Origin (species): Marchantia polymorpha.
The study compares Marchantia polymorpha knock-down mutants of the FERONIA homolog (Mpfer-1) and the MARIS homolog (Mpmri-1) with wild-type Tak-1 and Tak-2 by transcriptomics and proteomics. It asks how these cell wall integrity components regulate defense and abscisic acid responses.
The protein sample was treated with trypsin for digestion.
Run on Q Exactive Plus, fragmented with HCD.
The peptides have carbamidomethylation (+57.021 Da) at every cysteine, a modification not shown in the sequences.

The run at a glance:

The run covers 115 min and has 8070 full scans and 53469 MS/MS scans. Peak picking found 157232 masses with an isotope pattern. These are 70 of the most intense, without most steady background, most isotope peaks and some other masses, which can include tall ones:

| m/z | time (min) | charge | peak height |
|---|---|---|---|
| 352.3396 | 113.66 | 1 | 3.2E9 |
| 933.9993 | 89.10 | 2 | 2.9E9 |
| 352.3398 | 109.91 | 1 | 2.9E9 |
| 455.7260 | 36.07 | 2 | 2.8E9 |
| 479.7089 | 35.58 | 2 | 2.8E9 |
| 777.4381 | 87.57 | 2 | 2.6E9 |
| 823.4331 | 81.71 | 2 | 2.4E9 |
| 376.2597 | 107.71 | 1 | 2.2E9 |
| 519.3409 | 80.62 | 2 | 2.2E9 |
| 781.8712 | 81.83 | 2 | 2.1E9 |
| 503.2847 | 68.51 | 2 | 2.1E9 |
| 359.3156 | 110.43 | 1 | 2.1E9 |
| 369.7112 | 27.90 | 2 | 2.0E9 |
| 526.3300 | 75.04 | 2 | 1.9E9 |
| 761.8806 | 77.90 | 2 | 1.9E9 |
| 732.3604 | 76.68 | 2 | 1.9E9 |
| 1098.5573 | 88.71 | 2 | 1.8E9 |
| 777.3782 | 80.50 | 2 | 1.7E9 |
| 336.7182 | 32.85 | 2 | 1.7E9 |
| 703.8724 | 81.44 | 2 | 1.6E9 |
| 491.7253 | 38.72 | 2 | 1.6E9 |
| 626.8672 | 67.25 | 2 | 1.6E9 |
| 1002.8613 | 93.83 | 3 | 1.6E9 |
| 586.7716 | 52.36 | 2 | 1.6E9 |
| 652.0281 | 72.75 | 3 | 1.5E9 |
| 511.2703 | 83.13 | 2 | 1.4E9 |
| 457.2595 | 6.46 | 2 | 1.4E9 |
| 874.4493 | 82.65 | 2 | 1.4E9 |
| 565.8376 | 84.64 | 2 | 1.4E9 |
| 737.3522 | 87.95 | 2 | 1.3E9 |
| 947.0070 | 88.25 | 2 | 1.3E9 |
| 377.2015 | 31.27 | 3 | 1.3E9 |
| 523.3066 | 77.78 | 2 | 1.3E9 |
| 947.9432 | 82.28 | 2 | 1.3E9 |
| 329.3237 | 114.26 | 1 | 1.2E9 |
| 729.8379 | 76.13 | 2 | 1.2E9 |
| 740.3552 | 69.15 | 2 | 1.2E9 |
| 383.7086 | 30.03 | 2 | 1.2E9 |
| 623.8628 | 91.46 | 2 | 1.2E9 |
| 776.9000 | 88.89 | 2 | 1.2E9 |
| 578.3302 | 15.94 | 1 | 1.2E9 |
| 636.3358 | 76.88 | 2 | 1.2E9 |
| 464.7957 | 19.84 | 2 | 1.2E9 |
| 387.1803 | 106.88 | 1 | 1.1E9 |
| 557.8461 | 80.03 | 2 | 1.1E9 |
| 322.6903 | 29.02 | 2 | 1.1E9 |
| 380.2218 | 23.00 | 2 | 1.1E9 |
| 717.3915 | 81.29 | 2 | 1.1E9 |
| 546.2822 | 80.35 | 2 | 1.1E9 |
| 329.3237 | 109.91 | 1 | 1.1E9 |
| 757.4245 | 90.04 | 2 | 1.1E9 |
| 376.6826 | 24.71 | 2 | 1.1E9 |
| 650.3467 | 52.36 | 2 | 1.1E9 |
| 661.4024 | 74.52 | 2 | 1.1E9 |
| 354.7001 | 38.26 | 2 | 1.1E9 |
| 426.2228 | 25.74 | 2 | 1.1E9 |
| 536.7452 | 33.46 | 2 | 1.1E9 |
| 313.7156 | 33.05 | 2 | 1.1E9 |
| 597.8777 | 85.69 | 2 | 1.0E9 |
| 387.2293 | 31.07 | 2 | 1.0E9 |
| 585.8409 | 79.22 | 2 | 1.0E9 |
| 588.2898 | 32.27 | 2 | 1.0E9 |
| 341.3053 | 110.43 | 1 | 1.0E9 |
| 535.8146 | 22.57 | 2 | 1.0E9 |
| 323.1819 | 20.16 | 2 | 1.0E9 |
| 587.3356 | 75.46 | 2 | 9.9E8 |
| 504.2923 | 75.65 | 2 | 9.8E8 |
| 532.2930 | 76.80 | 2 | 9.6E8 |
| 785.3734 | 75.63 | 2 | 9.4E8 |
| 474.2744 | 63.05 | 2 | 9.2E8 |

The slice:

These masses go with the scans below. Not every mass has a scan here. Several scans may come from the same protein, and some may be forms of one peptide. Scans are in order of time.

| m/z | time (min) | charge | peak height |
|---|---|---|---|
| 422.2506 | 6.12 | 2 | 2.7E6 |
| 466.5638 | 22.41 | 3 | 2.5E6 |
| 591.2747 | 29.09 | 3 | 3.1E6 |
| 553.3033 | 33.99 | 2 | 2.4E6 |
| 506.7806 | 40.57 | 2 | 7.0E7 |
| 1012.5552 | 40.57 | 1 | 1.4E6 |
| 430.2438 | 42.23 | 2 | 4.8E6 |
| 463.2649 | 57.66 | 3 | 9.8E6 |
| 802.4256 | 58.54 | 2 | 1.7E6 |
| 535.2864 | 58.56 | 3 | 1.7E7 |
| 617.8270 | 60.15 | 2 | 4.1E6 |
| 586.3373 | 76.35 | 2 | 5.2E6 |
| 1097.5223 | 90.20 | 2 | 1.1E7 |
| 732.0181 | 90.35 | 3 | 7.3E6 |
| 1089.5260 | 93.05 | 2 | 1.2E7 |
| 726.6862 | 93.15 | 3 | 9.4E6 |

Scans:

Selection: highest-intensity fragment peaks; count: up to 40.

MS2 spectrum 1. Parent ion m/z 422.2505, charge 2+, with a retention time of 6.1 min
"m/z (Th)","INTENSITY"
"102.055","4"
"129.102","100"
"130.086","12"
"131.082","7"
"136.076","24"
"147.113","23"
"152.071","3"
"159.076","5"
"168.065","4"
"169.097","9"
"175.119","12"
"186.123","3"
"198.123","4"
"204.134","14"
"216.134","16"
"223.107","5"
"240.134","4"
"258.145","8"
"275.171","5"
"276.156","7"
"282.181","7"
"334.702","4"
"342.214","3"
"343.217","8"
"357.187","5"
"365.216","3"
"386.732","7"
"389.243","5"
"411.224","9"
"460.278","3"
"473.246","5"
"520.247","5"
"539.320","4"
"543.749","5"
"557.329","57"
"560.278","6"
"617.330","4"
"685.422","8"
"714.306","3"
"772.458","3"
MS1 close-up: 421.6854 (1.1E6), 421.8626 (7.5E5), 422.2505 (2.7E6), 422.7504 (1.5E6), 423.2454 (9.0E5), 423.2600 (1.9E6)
Fragment annotation: 147.11 -> y1; 276.16 -> y2; 389.24 -> y3; 460.28 -> y4; 557.33 -> y5; 685.42 -> y6; 343.22 -> y6(2+); 772.46 -> y7; 386.73 -> y7(2+); 159.08 -> b2; 129.10 -> y1-H2O; 130.09 -> y1-NH3; 258.15 -> y2-H2O; 539.32 -> y5-H2O; 334.70 -> y6-NH3(2+); 131.08 -> a2; 282.18 -> int(PAI); 411.22 -> int(PAIE); 102.06 -> imm(E)
Proposed sequence: ASKPAIEK
Est. probability: 99%
Runners-up: none close
Source protein: TFIIS N-terminal domain-containing protein (AXG93_1976s1110, A0A176VEA1)

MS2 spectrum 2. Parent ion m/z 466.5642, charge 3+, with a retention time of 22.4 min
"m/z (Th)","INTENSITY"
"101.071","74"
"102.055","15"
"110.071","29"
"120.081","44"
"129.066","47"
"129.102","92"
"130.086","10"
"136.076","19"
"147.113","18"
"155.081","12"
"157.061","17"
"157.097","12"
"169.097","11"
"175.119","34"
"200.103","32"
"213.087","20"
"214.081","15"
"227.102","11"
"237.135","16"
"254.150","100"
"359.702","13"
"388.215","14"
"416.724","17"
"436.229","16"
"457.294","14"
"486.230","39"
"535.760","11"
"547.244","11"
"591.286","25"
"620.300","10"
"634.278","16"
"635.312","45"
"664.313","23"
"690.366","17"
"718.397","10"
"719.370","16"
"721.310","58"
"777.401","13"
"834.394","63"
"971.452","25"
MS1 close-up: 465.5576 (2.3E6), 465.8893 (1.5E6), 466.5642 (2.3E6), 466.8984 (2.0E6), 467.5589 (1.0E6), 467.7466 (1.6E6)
Fragment annotation: 175.12 -> y1; 547.24 -> y4; 634.28 -> y5; 721.31 -> y6; 834.39 -> y7; 971.45 -> y8; 486.23 -> y8(2+); 535.76 -> y9(2+); 635.31 -> y11(2+); 129.07 -> b2; 200.10 -> b3; 591.29 -> y10-NH3(2+); 101.07 -> a2; 237.14 -> int(VH); 436.23 -> int(AQVH); 102.06 -> imm(E); 110.07 -> imm(H)
Proposed sequence: GAAQVHISSENER
Est. probability: 99%
Runners-up: none close
Source protein: RNA helicase (Mp_5g09990, A0AAF6BGS3)

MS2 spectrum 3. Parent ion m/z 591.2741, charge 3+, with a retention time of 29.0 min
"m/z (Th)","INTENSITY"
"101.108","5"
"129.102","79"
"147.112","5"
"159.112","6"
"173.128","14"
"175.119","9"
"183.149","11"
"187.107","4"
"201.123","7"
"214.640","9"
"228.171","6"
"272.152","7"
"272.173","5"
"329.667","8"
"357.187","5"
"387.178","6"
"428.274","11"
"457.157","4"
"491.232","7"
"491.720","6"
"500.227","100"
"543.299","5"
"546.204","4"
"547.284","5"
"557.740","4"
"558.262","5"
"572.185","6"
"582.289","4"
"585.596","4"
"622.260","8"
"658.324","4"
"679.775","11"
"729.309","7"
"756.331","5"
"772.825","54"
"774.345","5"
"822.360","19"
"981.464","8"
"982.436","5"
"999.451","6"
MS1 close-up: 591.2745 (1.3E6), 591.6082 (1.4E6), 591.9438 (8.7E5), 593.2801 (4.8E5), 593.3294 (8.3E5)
Fragment annotation: 175.12 -> y1; 272.17 -> y2; 428.27 -> y3; 214.64 -> y3(2+); 543.30 -> y4; 272.15 -> y4(2+); 658.32 -> y5; 329.67 -> y5(2+); 387.18 -> y6(2+); 622.26 -> y10(2+); 679.78 -> y11(2+); 729.31 -> y12(2+); 772.83 -> y13(2+); 822.36 -> y14(2+); 228.17 -> b2; 999.45 -> b9; 500.23 -> b9(2+); 557.74 -> b10(2+); 756.33 -> b7-NH3; 981.46 -> b9-H2O; 982.44 -> b9-NH3; 491.23 -> b9-H2O(2+); 491.72 -> b9-NH3(2+); 101.11 -> a1; 585.60 -> precursor-NH3(3+); 159.11 -> int(VS-CO); 187.11 -> int(VS); 457.16 -> int(DEDP); 572.19 -> int(PEDDD)
Proposed sequence: KVSVDEDPEDDDRPR
Est. probability: 99%
Runners-up: none close
Source protein: TFIIS N-terminal domain-containing protein (AXG93_1976s1110, A0A176VEA1)

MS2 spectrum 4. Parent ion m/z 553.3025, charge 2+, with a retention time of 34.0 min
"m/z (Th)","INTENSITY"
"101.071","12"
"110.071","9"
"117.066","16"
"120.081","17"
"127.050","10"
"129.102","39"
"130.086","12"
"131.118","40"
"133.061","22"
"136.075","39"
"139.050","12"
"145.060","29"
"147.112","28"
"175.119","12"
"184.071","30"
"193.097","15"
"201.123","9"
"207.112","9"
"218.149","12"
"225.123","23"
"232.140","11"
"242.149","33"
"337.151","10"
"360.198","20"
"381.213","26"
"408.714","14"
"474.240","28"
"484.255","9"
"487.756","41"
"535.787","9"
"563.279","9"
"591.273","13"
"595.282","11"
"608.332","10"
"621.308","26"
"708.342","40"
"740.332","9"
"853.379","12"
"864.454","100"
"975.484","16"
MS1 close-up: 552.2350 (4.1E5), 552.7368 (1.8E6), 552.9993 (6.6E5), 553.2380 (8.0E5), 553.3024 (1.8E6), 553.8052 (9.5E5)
Fragment annotation: 147.11 -> y1; 218.15 -> y2; 381.21 -> y3; 608.33 -> y5; 864.45 -> y8; 242.15 -> b2; 129.10 -> y1-H2O; 130.09 -> y1-NH3; 201.12 -> y2-NH3; 975.48 -> y9-NH3; 225.12 -> b2-NH3; 595.28 -> b6-NH3; 101.07 -> imm(Q); 136.08 -> imm(Y)
Proposed sequence: IQGAQNIYAK
Est. probability: 99%
Runners-up: none close
Source protein: NTF2 domain-containing protein (AXG93_3893s1140, A0A176WD17)

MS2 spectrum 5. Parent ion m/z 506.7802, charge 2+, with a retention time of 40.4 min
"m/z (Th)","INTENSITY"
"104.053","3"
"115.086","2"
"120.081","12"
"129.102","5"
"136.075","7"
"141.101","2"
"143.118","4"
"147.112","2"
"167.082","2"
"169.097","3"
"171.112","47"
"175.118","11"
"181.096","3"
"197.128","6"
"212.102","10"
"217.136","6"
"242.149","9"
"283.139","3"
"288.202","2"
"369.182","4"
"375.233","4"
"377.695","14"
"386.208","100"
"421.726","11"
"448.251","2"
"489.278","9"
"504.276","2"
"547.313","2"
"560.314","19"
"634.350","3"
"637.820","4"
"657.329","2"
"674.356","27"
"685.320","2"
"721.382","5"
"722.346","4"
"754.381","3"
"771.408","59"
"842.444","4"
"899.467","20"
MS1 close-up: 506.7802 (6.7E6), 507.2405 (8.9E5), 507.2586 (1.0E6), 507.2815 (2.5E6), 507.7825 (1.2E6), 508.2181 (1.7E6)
Fragment annotation: 175.12 -> y1; 288.20 -> y2; 375.23 -> y3; 489.28 -> y4; 560.31 -> y5; 674.36 -> y6; 771.41 -> y7; 386.21 -> y7(2+); 842.44 -> y8; 421.73 -> y8(2+); 899.47 -> y9; 171.11 -> b2; 242.15 -> b3; 657.33 -> y6-NH3; 754.38 -> y7-NH3; 377.70 -> y7-NH3(2+); 143.12 -> a2; 141.10 -> int(AP-CO); 169.10 -> int(AP); 212.10 -> int(PN); 283.14 -> int(APN)
Proposed sequence: LGAPNANSLR
Est. probability: 99%
Runners-up: none close
Source protein: Plant heme peroxidase family profile domain-containing protein (AXG93_4476s1010, A0A176W3Y4)

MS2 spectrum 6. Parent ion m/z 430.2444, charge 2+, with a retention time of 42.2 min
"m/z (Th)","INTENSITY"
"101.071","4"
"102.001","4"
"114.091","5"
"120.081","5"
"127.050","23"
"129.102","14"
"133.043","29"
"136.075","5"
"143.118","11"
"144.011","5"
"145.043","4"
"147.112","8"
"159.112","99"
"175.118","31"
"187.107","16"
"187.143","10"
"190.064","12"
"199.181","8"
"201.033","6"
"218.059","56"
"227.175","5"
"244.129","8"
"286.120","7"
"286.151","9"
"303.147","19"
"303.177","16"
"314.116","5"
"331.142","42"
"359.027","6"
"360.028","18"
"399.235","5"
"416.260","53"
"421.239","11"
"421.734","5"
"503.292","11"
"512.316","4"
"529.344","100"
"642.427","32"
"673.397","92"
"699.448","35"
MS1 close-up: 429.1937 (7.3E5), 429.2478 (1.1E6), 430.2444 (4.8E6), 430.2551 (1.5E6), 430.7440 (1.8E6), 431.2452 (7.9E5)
Fragment annotation: 175.12 -> y1; 303.18 -> y2; 416.26 -> y3; 529.34 -> y4; 642.43 -> y5; 699.45 -> y6; 218.06 -> b2; 331.14 -> b3; 286.15 -> y2-NH3; 399.24 -> y3-NH3; 512.32 -> y4-NH3; 133.04 -> a1; 190.06 -> a2; 303.15 -> a3; 421.24 -> precursor-H2O(2+); 421.73 -> precursor-NH3(2+); 199.18 -> int(II-CO); 227.18 -> int(II); 101.07 -> imm(Q)
Proposed sequence: CGIILQR
Est. probability: 55%
Runners-up: CGLILQR (confidence 30%); CGLLLQR (confidence 15%)
I/L variants: identical fragment masses.
Source protein: Plant heme peroxidase family profile domain-containing protein (AXG93_4476s1010, A0A176W3Y4)

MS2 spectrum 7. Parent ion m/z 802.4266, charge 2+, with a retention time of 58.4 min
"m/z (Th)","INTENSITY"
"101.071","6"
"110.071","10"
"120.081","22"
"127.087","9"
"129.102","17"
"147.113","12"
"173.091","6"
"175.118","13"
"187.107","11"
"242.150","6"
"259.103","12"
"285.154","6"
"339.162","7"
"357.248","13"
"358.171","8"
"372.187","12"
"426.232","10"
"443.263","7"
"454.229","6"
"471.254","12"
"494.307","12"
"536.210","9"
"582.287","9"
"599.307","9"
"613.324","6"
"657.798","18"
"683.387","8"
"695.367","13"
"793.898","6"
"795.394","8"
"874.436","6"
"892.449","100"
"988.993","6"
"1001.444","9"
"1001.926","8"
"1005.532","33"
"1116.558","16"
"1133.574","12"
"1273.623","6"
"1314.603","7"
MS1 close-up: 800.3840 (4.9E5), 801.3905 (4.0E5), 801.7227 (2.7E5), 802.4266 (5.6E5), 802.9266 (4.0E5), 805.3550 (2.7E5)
Fragment annotation: 147.11 -> y1; 357.25 -> y3; 494.31 -> y4; 795.39 -> y7; 892.45 -> y8; 1005.53 -> y9; 187.11 -> b2; 358.17 -> b4; 471.25 -> b5; 599.31 -> b6; 129.10 -> y1-H2O; 874.44 -> y8-H2O; 1116.56 -> y10-NH3; 454.23 -> b5-NH3; 582.29 -> b6-NH3; 695.37 -> b7-NH3; 443.26 -> a5; 242.15 -> int(LQ); 259.10 -> int(SGN); 285.15 -> int(GNL); 372.19 -> int(SGNL); 536.21 -> int(PGEDH); 101.07 -> imm(Q); 110.07 -> imm(H)
Proposed sequence: VSGNLQLPGEDHPLK
Est. probability: 99%
Runners-up: none close
Source protein: NTF2 domain-containing protein (AXG93_3893s1140, A0A176WD17)

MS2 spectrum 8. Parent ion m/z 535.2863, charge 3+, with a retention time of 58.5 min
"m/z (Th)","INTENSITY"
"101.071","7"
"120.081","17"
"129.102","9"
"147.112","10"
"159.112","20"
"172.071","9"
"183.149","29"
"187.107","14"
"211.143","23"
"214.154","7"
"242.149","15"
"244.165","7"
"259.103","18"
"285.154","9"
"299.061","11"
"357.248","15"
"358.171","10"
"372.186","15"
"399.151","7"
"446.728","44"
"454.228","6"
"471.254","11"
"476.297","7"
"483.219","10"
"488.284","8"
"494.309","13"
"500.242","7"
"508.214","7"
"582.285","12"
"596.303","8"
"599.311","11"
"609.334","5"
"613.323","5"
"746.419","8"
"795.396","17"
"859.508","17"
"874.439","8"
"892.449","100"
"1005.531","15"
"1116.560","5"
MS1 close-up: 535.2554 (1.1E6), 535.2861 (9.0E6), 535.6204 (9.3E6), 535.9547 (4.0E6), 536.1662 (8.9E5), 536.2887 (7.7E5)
The same neutral mass as scan 7, at another charge and at about the same time. Recurring here: that scan's b5, b6, y1, y3, y4, y7, y8 and y9.
Fragment annotation: 147.11 -> y1; 357.25 -> y3; 494.31 -> y4; 609.33 -> y5; 795.40 -> y7; 892.45 -> y8; 446.73 -> y8(2+); 1005.53 -> y9; 187.11 -> b2; 358.17 -> b4; 471.25 -> b5; 599.31 -> b6; 129.10 -> y1-H2O; 476.30 -> y4-H2O; 874.44 -> y8-H2O; 1116.56 -> y10-NH3; 454.23 -> b5-NH3; 582.29 -> b6-NH3; 159.11 -> a2; 172.07 -> int(GN); 183.15 -> int(LP-CO); 211.14 -> int(LP); 214.15 -> int(LQ-CO); 242.15 -> int(LQ); 259.10 -> int(SGN); 285.15 -> int(GNL); 372.19 -> int(SGNL); 399.15 -> int(PGED); 101.07 -> imm(Q)
Proposed sequence: VSGNLQLPGEDHPLK
Est. probability: 99%
Runners-up: none close
Source protein: NTF2 domain-containing protein (AXG93_3893s1140, A0A176WD17)

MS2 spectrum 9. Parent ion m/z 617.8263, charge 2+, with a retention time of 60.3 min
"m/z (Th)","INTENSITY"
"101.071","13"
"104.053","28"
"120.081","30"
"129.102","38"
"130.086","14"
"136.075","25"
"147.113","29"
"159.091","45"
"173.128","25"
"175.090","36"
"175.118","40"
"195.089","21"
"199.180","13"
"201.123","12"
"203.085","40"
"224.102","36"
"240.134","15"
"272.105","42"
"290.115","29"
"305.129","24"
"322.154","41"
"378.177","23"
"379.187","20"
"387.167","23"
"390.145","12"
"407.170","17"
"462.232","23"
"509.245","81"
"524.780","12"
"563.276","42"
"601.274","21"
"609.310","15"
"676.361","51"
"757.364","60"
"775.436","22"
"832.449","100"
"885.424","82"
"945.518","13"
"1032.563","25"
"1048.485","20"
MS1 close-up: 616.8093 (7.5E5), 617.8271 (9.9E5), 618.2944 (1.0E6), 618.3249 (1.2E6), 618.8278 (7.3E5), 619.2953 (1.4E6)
Fragment annotation: 147.11 -> y1; 462.23 -> y5; 563.28 -> y6; 676.36 -> y7; 775.44 -> y8; 832.45 -> y9; 1032.56 -> y11; 203.09 -> b2; 290.12 -> b3; 129.10 -> y1-H2O; 130.09 -> y1-NH3; 272.11 -> b3-H2O; 175.09 -> a2; 609.31 -> precursor-NH3(2+); 173.13 -> int(SI-CO); 201.12 -> int(SI); 104.05 -> imm(M)
Proposed sequence: MASIGVLTGSNGK
Est. probability: 99%
Runners-up: none close
Source protein: Plant heme peroxidase family profile domain-containing protein (AXG93_4476s1010, A0A176W3Y4)

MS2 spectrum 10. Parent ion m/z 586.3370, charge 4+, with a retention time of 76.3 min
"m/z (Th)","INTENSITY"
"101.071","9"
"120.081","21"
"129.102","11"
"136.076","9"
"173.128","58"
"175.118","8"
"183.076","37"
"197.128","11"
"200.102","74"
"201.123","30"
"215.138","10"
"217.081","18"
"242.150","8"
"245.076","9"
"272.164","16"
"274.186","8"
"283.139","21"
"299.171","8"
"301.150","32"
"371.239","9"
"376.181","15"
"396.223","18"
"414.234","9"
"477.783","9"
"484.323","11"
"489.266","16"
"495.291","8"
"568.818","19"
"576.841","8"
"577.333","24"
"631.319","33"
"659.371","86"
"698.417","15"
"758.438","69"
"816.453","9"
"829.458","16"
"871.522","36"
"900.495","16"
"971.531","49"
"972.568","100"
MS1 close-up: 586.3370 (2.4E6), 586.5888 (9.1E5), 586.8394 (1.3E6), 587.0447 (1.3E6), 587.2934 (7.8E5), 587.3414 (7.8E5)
Fragment annotation: nothing assigned
Proposed sequence: no peptide assigned

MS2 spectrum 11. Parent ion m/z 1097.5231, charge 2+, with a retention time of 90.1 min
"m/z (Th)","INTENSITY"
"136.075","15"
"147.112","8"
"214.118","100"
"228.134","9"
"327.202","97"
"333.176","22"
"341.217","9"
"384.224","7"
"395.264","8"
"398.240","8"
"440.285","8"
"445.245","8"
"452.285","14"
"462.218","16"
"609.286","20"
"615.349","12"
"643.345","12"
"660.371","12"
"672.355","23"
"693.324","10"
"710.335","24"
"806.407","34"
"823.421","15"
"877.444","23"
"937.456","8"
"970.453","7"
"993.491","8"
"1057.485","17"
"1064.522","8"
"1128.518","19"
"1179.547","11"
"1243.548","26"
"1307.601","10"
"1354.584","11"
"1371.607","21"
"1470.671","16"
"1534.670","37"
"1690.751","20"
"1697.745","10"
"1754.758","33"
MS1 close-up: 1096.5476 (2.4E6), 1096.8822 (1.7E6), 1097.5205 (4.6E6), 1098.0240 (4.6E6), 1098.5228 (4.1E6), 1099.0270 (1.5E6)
Fragment annotation: 147.11 -> y1; 333.18 -> y3; 462.22 -> y4; 609.29 -> y5; 710.34 -> y6; 970.45 -> y8; 1057.49 -> y9; 1128.52 -> y10; 1243.55 -> y11; 1534.67 -> y13; 1697.75 -> y14; 1754.76 -> y15; 214.12 -> b2; 327.20 -> b3; 440.29 -> b4; 660.37 -> b6; 993.49 -> y9-CH4SO; 1064.52 -> y10-CH4SO; 1179.55 -> y11-CH4SO; 1307.60 -> y12-CH4SO; 1470.67 -> y13-CH4SO; 1690.75 -> y15-CH4SO; 643.35 -> b6-NH3; 806.41 -> b7-NH3; 1354.58 -> b12-NH3; 228.13 -> int(NL); 341.22 -> int(NLL); 398.24 -> int(NLLG); 136.08 -> imm(Y)
Proposed sequence: VNLLGYYQDASM[+15.9949]LTFEGEK
Est. probability: 99%
Runners-up: none close
Source protein: NTF2 domain-containing protein (AXG93_3893s1140, A0A176WD17)

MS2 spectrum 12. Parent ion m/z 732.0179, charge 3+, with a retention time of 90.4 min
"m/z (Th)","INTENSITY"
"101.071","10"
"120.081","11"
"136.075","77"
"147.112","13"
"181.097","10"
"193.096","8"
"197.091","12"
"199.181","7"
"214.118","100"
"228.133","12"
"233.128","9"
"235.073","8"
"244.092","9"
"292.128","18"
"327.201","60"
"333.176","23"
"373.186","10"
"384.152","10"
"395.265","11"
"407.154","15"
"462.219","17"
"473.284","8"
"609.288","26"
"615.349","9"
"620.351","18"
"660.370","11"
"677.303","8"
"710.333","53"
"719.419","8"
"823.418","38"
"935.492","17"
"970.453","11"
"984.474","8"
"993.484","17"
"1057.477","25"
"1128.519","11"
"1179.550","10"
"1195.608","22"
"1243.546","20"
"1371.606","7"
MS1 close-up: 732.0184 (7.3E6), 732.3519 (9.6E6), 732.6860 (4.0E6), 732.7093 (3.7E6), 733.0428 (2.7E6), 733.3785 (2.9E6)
The same neutral mass as scan 11, at another charge and at about the same time. Recurring here: scan 11's y3, y4, y5, y6, y8, y9, y10 and y11.
Fragment annotation: 147.11 -> y1; 333.18 -> y3; 462.22 -> y4; 609.29 -> y5; 710.33 -> y6; 823.42 -> y7; 970.45 -> y8; 1057.48 -> y9; 1128.52 -> y10; 1243.55 -> y11; 214.12 -> b2; 327.20 -> b3; 660.37 -> b6; 1371.61 -> b12; 993.48 -> y9-CH4SO; 1179.55 -> y11-CH4SO; 677.30 -> y12-H2O(2+); 197.09 -> b2-NH3; 228.13 -> int(NL); 235.07 -> int(SM[+15.9949]); 244.09 -> int(QD); 292.13 -> int(YQ); 384.15 -> int(GYY); 407.15 -> int(YQD); 101.07 -> imm(Q); 120.08 -> imm(F); 136.08 -> imm(Y)
Proposed sequence: VNLLGYYQDASM[+15.9949]LTFEGEK
Est. probability: 99%
Runners-up: none close
Source protein: NTF2 domain-containing protein (AXG93_3893s1140, A0A176WD17)

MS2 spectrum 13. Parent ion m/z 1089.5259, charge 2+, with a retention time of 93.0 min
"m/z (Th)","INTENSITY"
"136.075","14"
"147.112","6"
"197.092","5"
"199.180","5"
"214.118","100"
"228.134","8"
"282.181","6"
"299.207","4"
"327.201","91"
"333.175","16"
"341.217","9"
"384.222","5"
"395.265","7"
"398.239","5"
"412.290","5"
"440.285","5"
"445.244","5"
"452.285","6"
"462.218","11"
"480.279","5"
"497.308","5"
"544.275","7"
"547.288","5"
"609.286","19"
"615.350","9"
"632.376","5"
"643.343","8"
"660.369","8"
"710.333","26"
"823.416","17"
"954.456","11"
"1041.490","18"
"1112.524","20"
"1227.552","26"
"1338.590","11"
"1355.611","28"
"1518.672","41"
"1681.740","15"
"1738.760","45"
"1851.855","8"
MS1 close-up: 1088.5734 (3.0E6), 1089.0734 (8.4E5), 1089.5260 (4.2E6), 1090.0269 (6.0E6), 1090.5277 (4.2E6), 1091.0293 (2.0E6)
Relative to scan 11, the neutral mass is about 15.99 Da lighter. The peaks in common include that scan's b3, b4, b6, y1, y3, y4, y5 and y6. Shifted by that mass: that scan's y8 to 954.46, y9 to 1041.49, y10 to 1112.52, y11 to 1227.55, y13 to 1518.67.
Fragment annotation: 147.11 -> y1; 333.18 -> y3; 462.22 -> y4; 609.29 -> y5; 710.33 -> y6; 823.42 -> y7; 954.46 -> y8; 1041.49 -> y9; 1112.52 -> y10; 1227.55 -> y11; 1518.67 -> y13; 1681.74 -> y14; 1738.76 -> y15; 1851.86 -> y16; 214.12 -> b2; 327.20 -> b3; 440.29 -> b4; 497.31 -> b5; 660.37 -> b6; 197.09 -> b2-NH3; 480.28 -> b5-NH3; 643.34 -> b6-NH3; 1338.59 -> b12-NH3; 299.21 -> a3; 412.29 -> a4; 632.38 -> a6; 228.13 -> int(NL); 341.22 -> int(NLL); 398.24 -> int(NLLG); 136.08 -> imm(Y)
Proposed sequence: VNLLGYYQDASMLTFEGEK
Est. probability: 99%
Runners-up: none close
Source protein: NTF2 domain-containing protein (AXG93_3893s1140, A0A176WD17)

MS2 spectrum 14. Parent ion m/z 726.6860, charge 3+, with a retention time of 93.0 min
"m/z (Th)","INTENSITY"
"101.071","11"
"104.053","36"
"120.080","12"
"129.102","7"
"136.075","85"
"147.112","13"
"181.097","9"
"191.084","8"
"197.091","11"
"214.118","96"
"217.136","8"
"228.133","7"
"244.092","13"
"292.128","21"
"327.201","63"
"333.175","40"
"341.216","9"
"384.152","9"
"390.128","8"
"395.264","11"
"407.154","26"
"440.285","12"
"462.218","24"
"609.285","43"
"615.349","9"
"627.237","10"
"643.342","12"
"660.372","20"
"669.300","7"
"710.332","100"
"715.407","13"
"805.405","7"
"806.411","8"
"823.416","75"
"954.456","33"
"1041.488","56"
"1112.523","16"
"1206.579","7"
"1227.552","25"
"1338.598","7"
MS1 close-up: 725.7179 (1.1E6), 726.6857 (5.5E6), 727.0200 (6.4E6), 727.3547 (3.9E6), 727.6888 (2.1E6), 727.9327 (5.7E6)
Same neutral mass as scan 13, in a different charge state and at about the same time. Recurring here: scan 13's y4, y5, y6, y7, y8, y9, y10 and y11.
Fragment annotation: 147.11 -> y1; 333.18 -> y3; 462.22 -> y4; 609.29 -> y5; 710.33 -> y6; 823.42 -> y7; 954.46 -> y8; 1041.49 -> y9; 1112.52 -> y10; 1227.55 -> y11; 214.12 -> b2; 327.20 -> b3; 440.29 -> b4; 660.37 -> b6; 129.10 -> y1-H2O; 805.41 -> y7-H2O; 669.30 -> y12-H2O(2+); 197.09 -> b2-NH3; 643.34 -> b6-NH3; 806.41 -> b7-NH3; 1206.58 -> b11-H2O; 1338.60 -> b12-NH3; 228.13 -> int(NL); 244.09 -> int(QD); 292.13 -> int(YQ); 341.22 -> int(NLL); 384.15 -> int(GYY); 407.15 -> int(YQD); 101.07 -> imm(Q); 104.05 -> imm(M); 120.08 -> imm(F); 136.08 -> imm(Y)
Proposed sequence: VNLLGYYQDASMLTFEGEK
Est. probability: 99%
Runners-up: none close
Source protein: NTF2 domain-containing protein (AXG93_3893s1140, A0A176WD17)

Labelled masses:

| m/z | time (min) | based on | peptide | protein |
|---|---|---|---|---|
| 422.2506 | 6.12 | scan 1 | ASKPAIEK | TFIIS N-terminal domain-containing protein (A0A176VEA1) |
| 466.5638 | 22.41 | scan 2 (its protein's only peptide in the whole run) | GAAQVHISSENER | RNA helicase (A0AAF6BGS3) (rests on one peptide) |
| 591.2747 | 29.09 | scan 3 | KVSVDEDPEDDDRPR | TFIIS N-terminal domain-containing protein (A0A176VEA1) |
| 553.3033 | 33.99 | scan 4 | IQGAQNIYAK | NTF2 domain-containing protein (A0A176WD17) |
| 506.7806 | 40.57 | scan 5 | LGAPNANSLR | Plant heme peroxidase family profile domain-containing protein (A0A176W3Y4) |
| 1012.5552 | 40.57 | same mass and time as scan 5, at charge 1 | LGAPNANSLR | Plant heme peroxidase family profile domain-containing protein (A0A176W3Y4) |
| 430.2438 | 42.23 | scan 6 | CGIILQR (I or L uncertain) | Plant heme peroxidase family profile domain-containing protein (A0A176W3Y4) |
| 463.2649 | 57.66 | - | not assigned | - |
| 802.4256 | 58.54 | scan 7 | VSGNLQLPGEDHPLK | NTF2 domain-containing protein (A0A176WD17) |
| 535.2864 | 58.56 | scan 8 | VSGNLQLPGEDHPLK | NTF2 domain-containing protein (A0A176WD17) |
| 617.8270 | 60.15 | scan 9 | MASIGVLTGSNGK | Plant heme peroxidase family profile domain-containing protein (A0A176W3Y4) |
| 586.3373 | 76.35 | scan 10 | not assigned | - |
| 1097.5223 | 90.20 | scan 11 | VNLLGYYQDASM[+15.9949]LTFEGEK | NTF2 domain-containing protein (A0A176WD17) |
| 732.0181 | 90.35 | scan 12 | VNLLGYYQDASM[+15.9949]LTFEGEK | NTF2 domain-containing protein (A0A176WD17) |
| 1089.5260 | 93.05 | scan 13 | VNLLGYYQDASMLTFEGEK | NTF2 domain-containing protein (A0A176WD17) |
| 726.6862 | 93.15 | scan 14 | VNLLGYYQDASMLTFEGEK | NTF2 domain-containing protein (A0A176WD17) |

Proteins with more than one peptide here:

- Scans 1 and 3: 2 peptides of TFIIS N-terminal domain-containing protein (AXG93_1976s1110, A0A176VEA1). These scans cover residues 54-68 and 253-260 of its 501 residues.
- Scans 4, 7, 8, 11, 12, 13 and 14: 3 peptides of NTF2 domain-containing protein (AXG93_3893s1140, A0A176WD17). These scans cover residues 142-170 and 201-215 of its 235 residues.
- Scans 5, 6 and 9: 3 peptides of Plant heme peroxidase family profile domain-containing protein (AXG93_4476s1010, A0A176W3Y4). These scans cover residues 216-225, 327-333 and 429-441 of its 449 residues.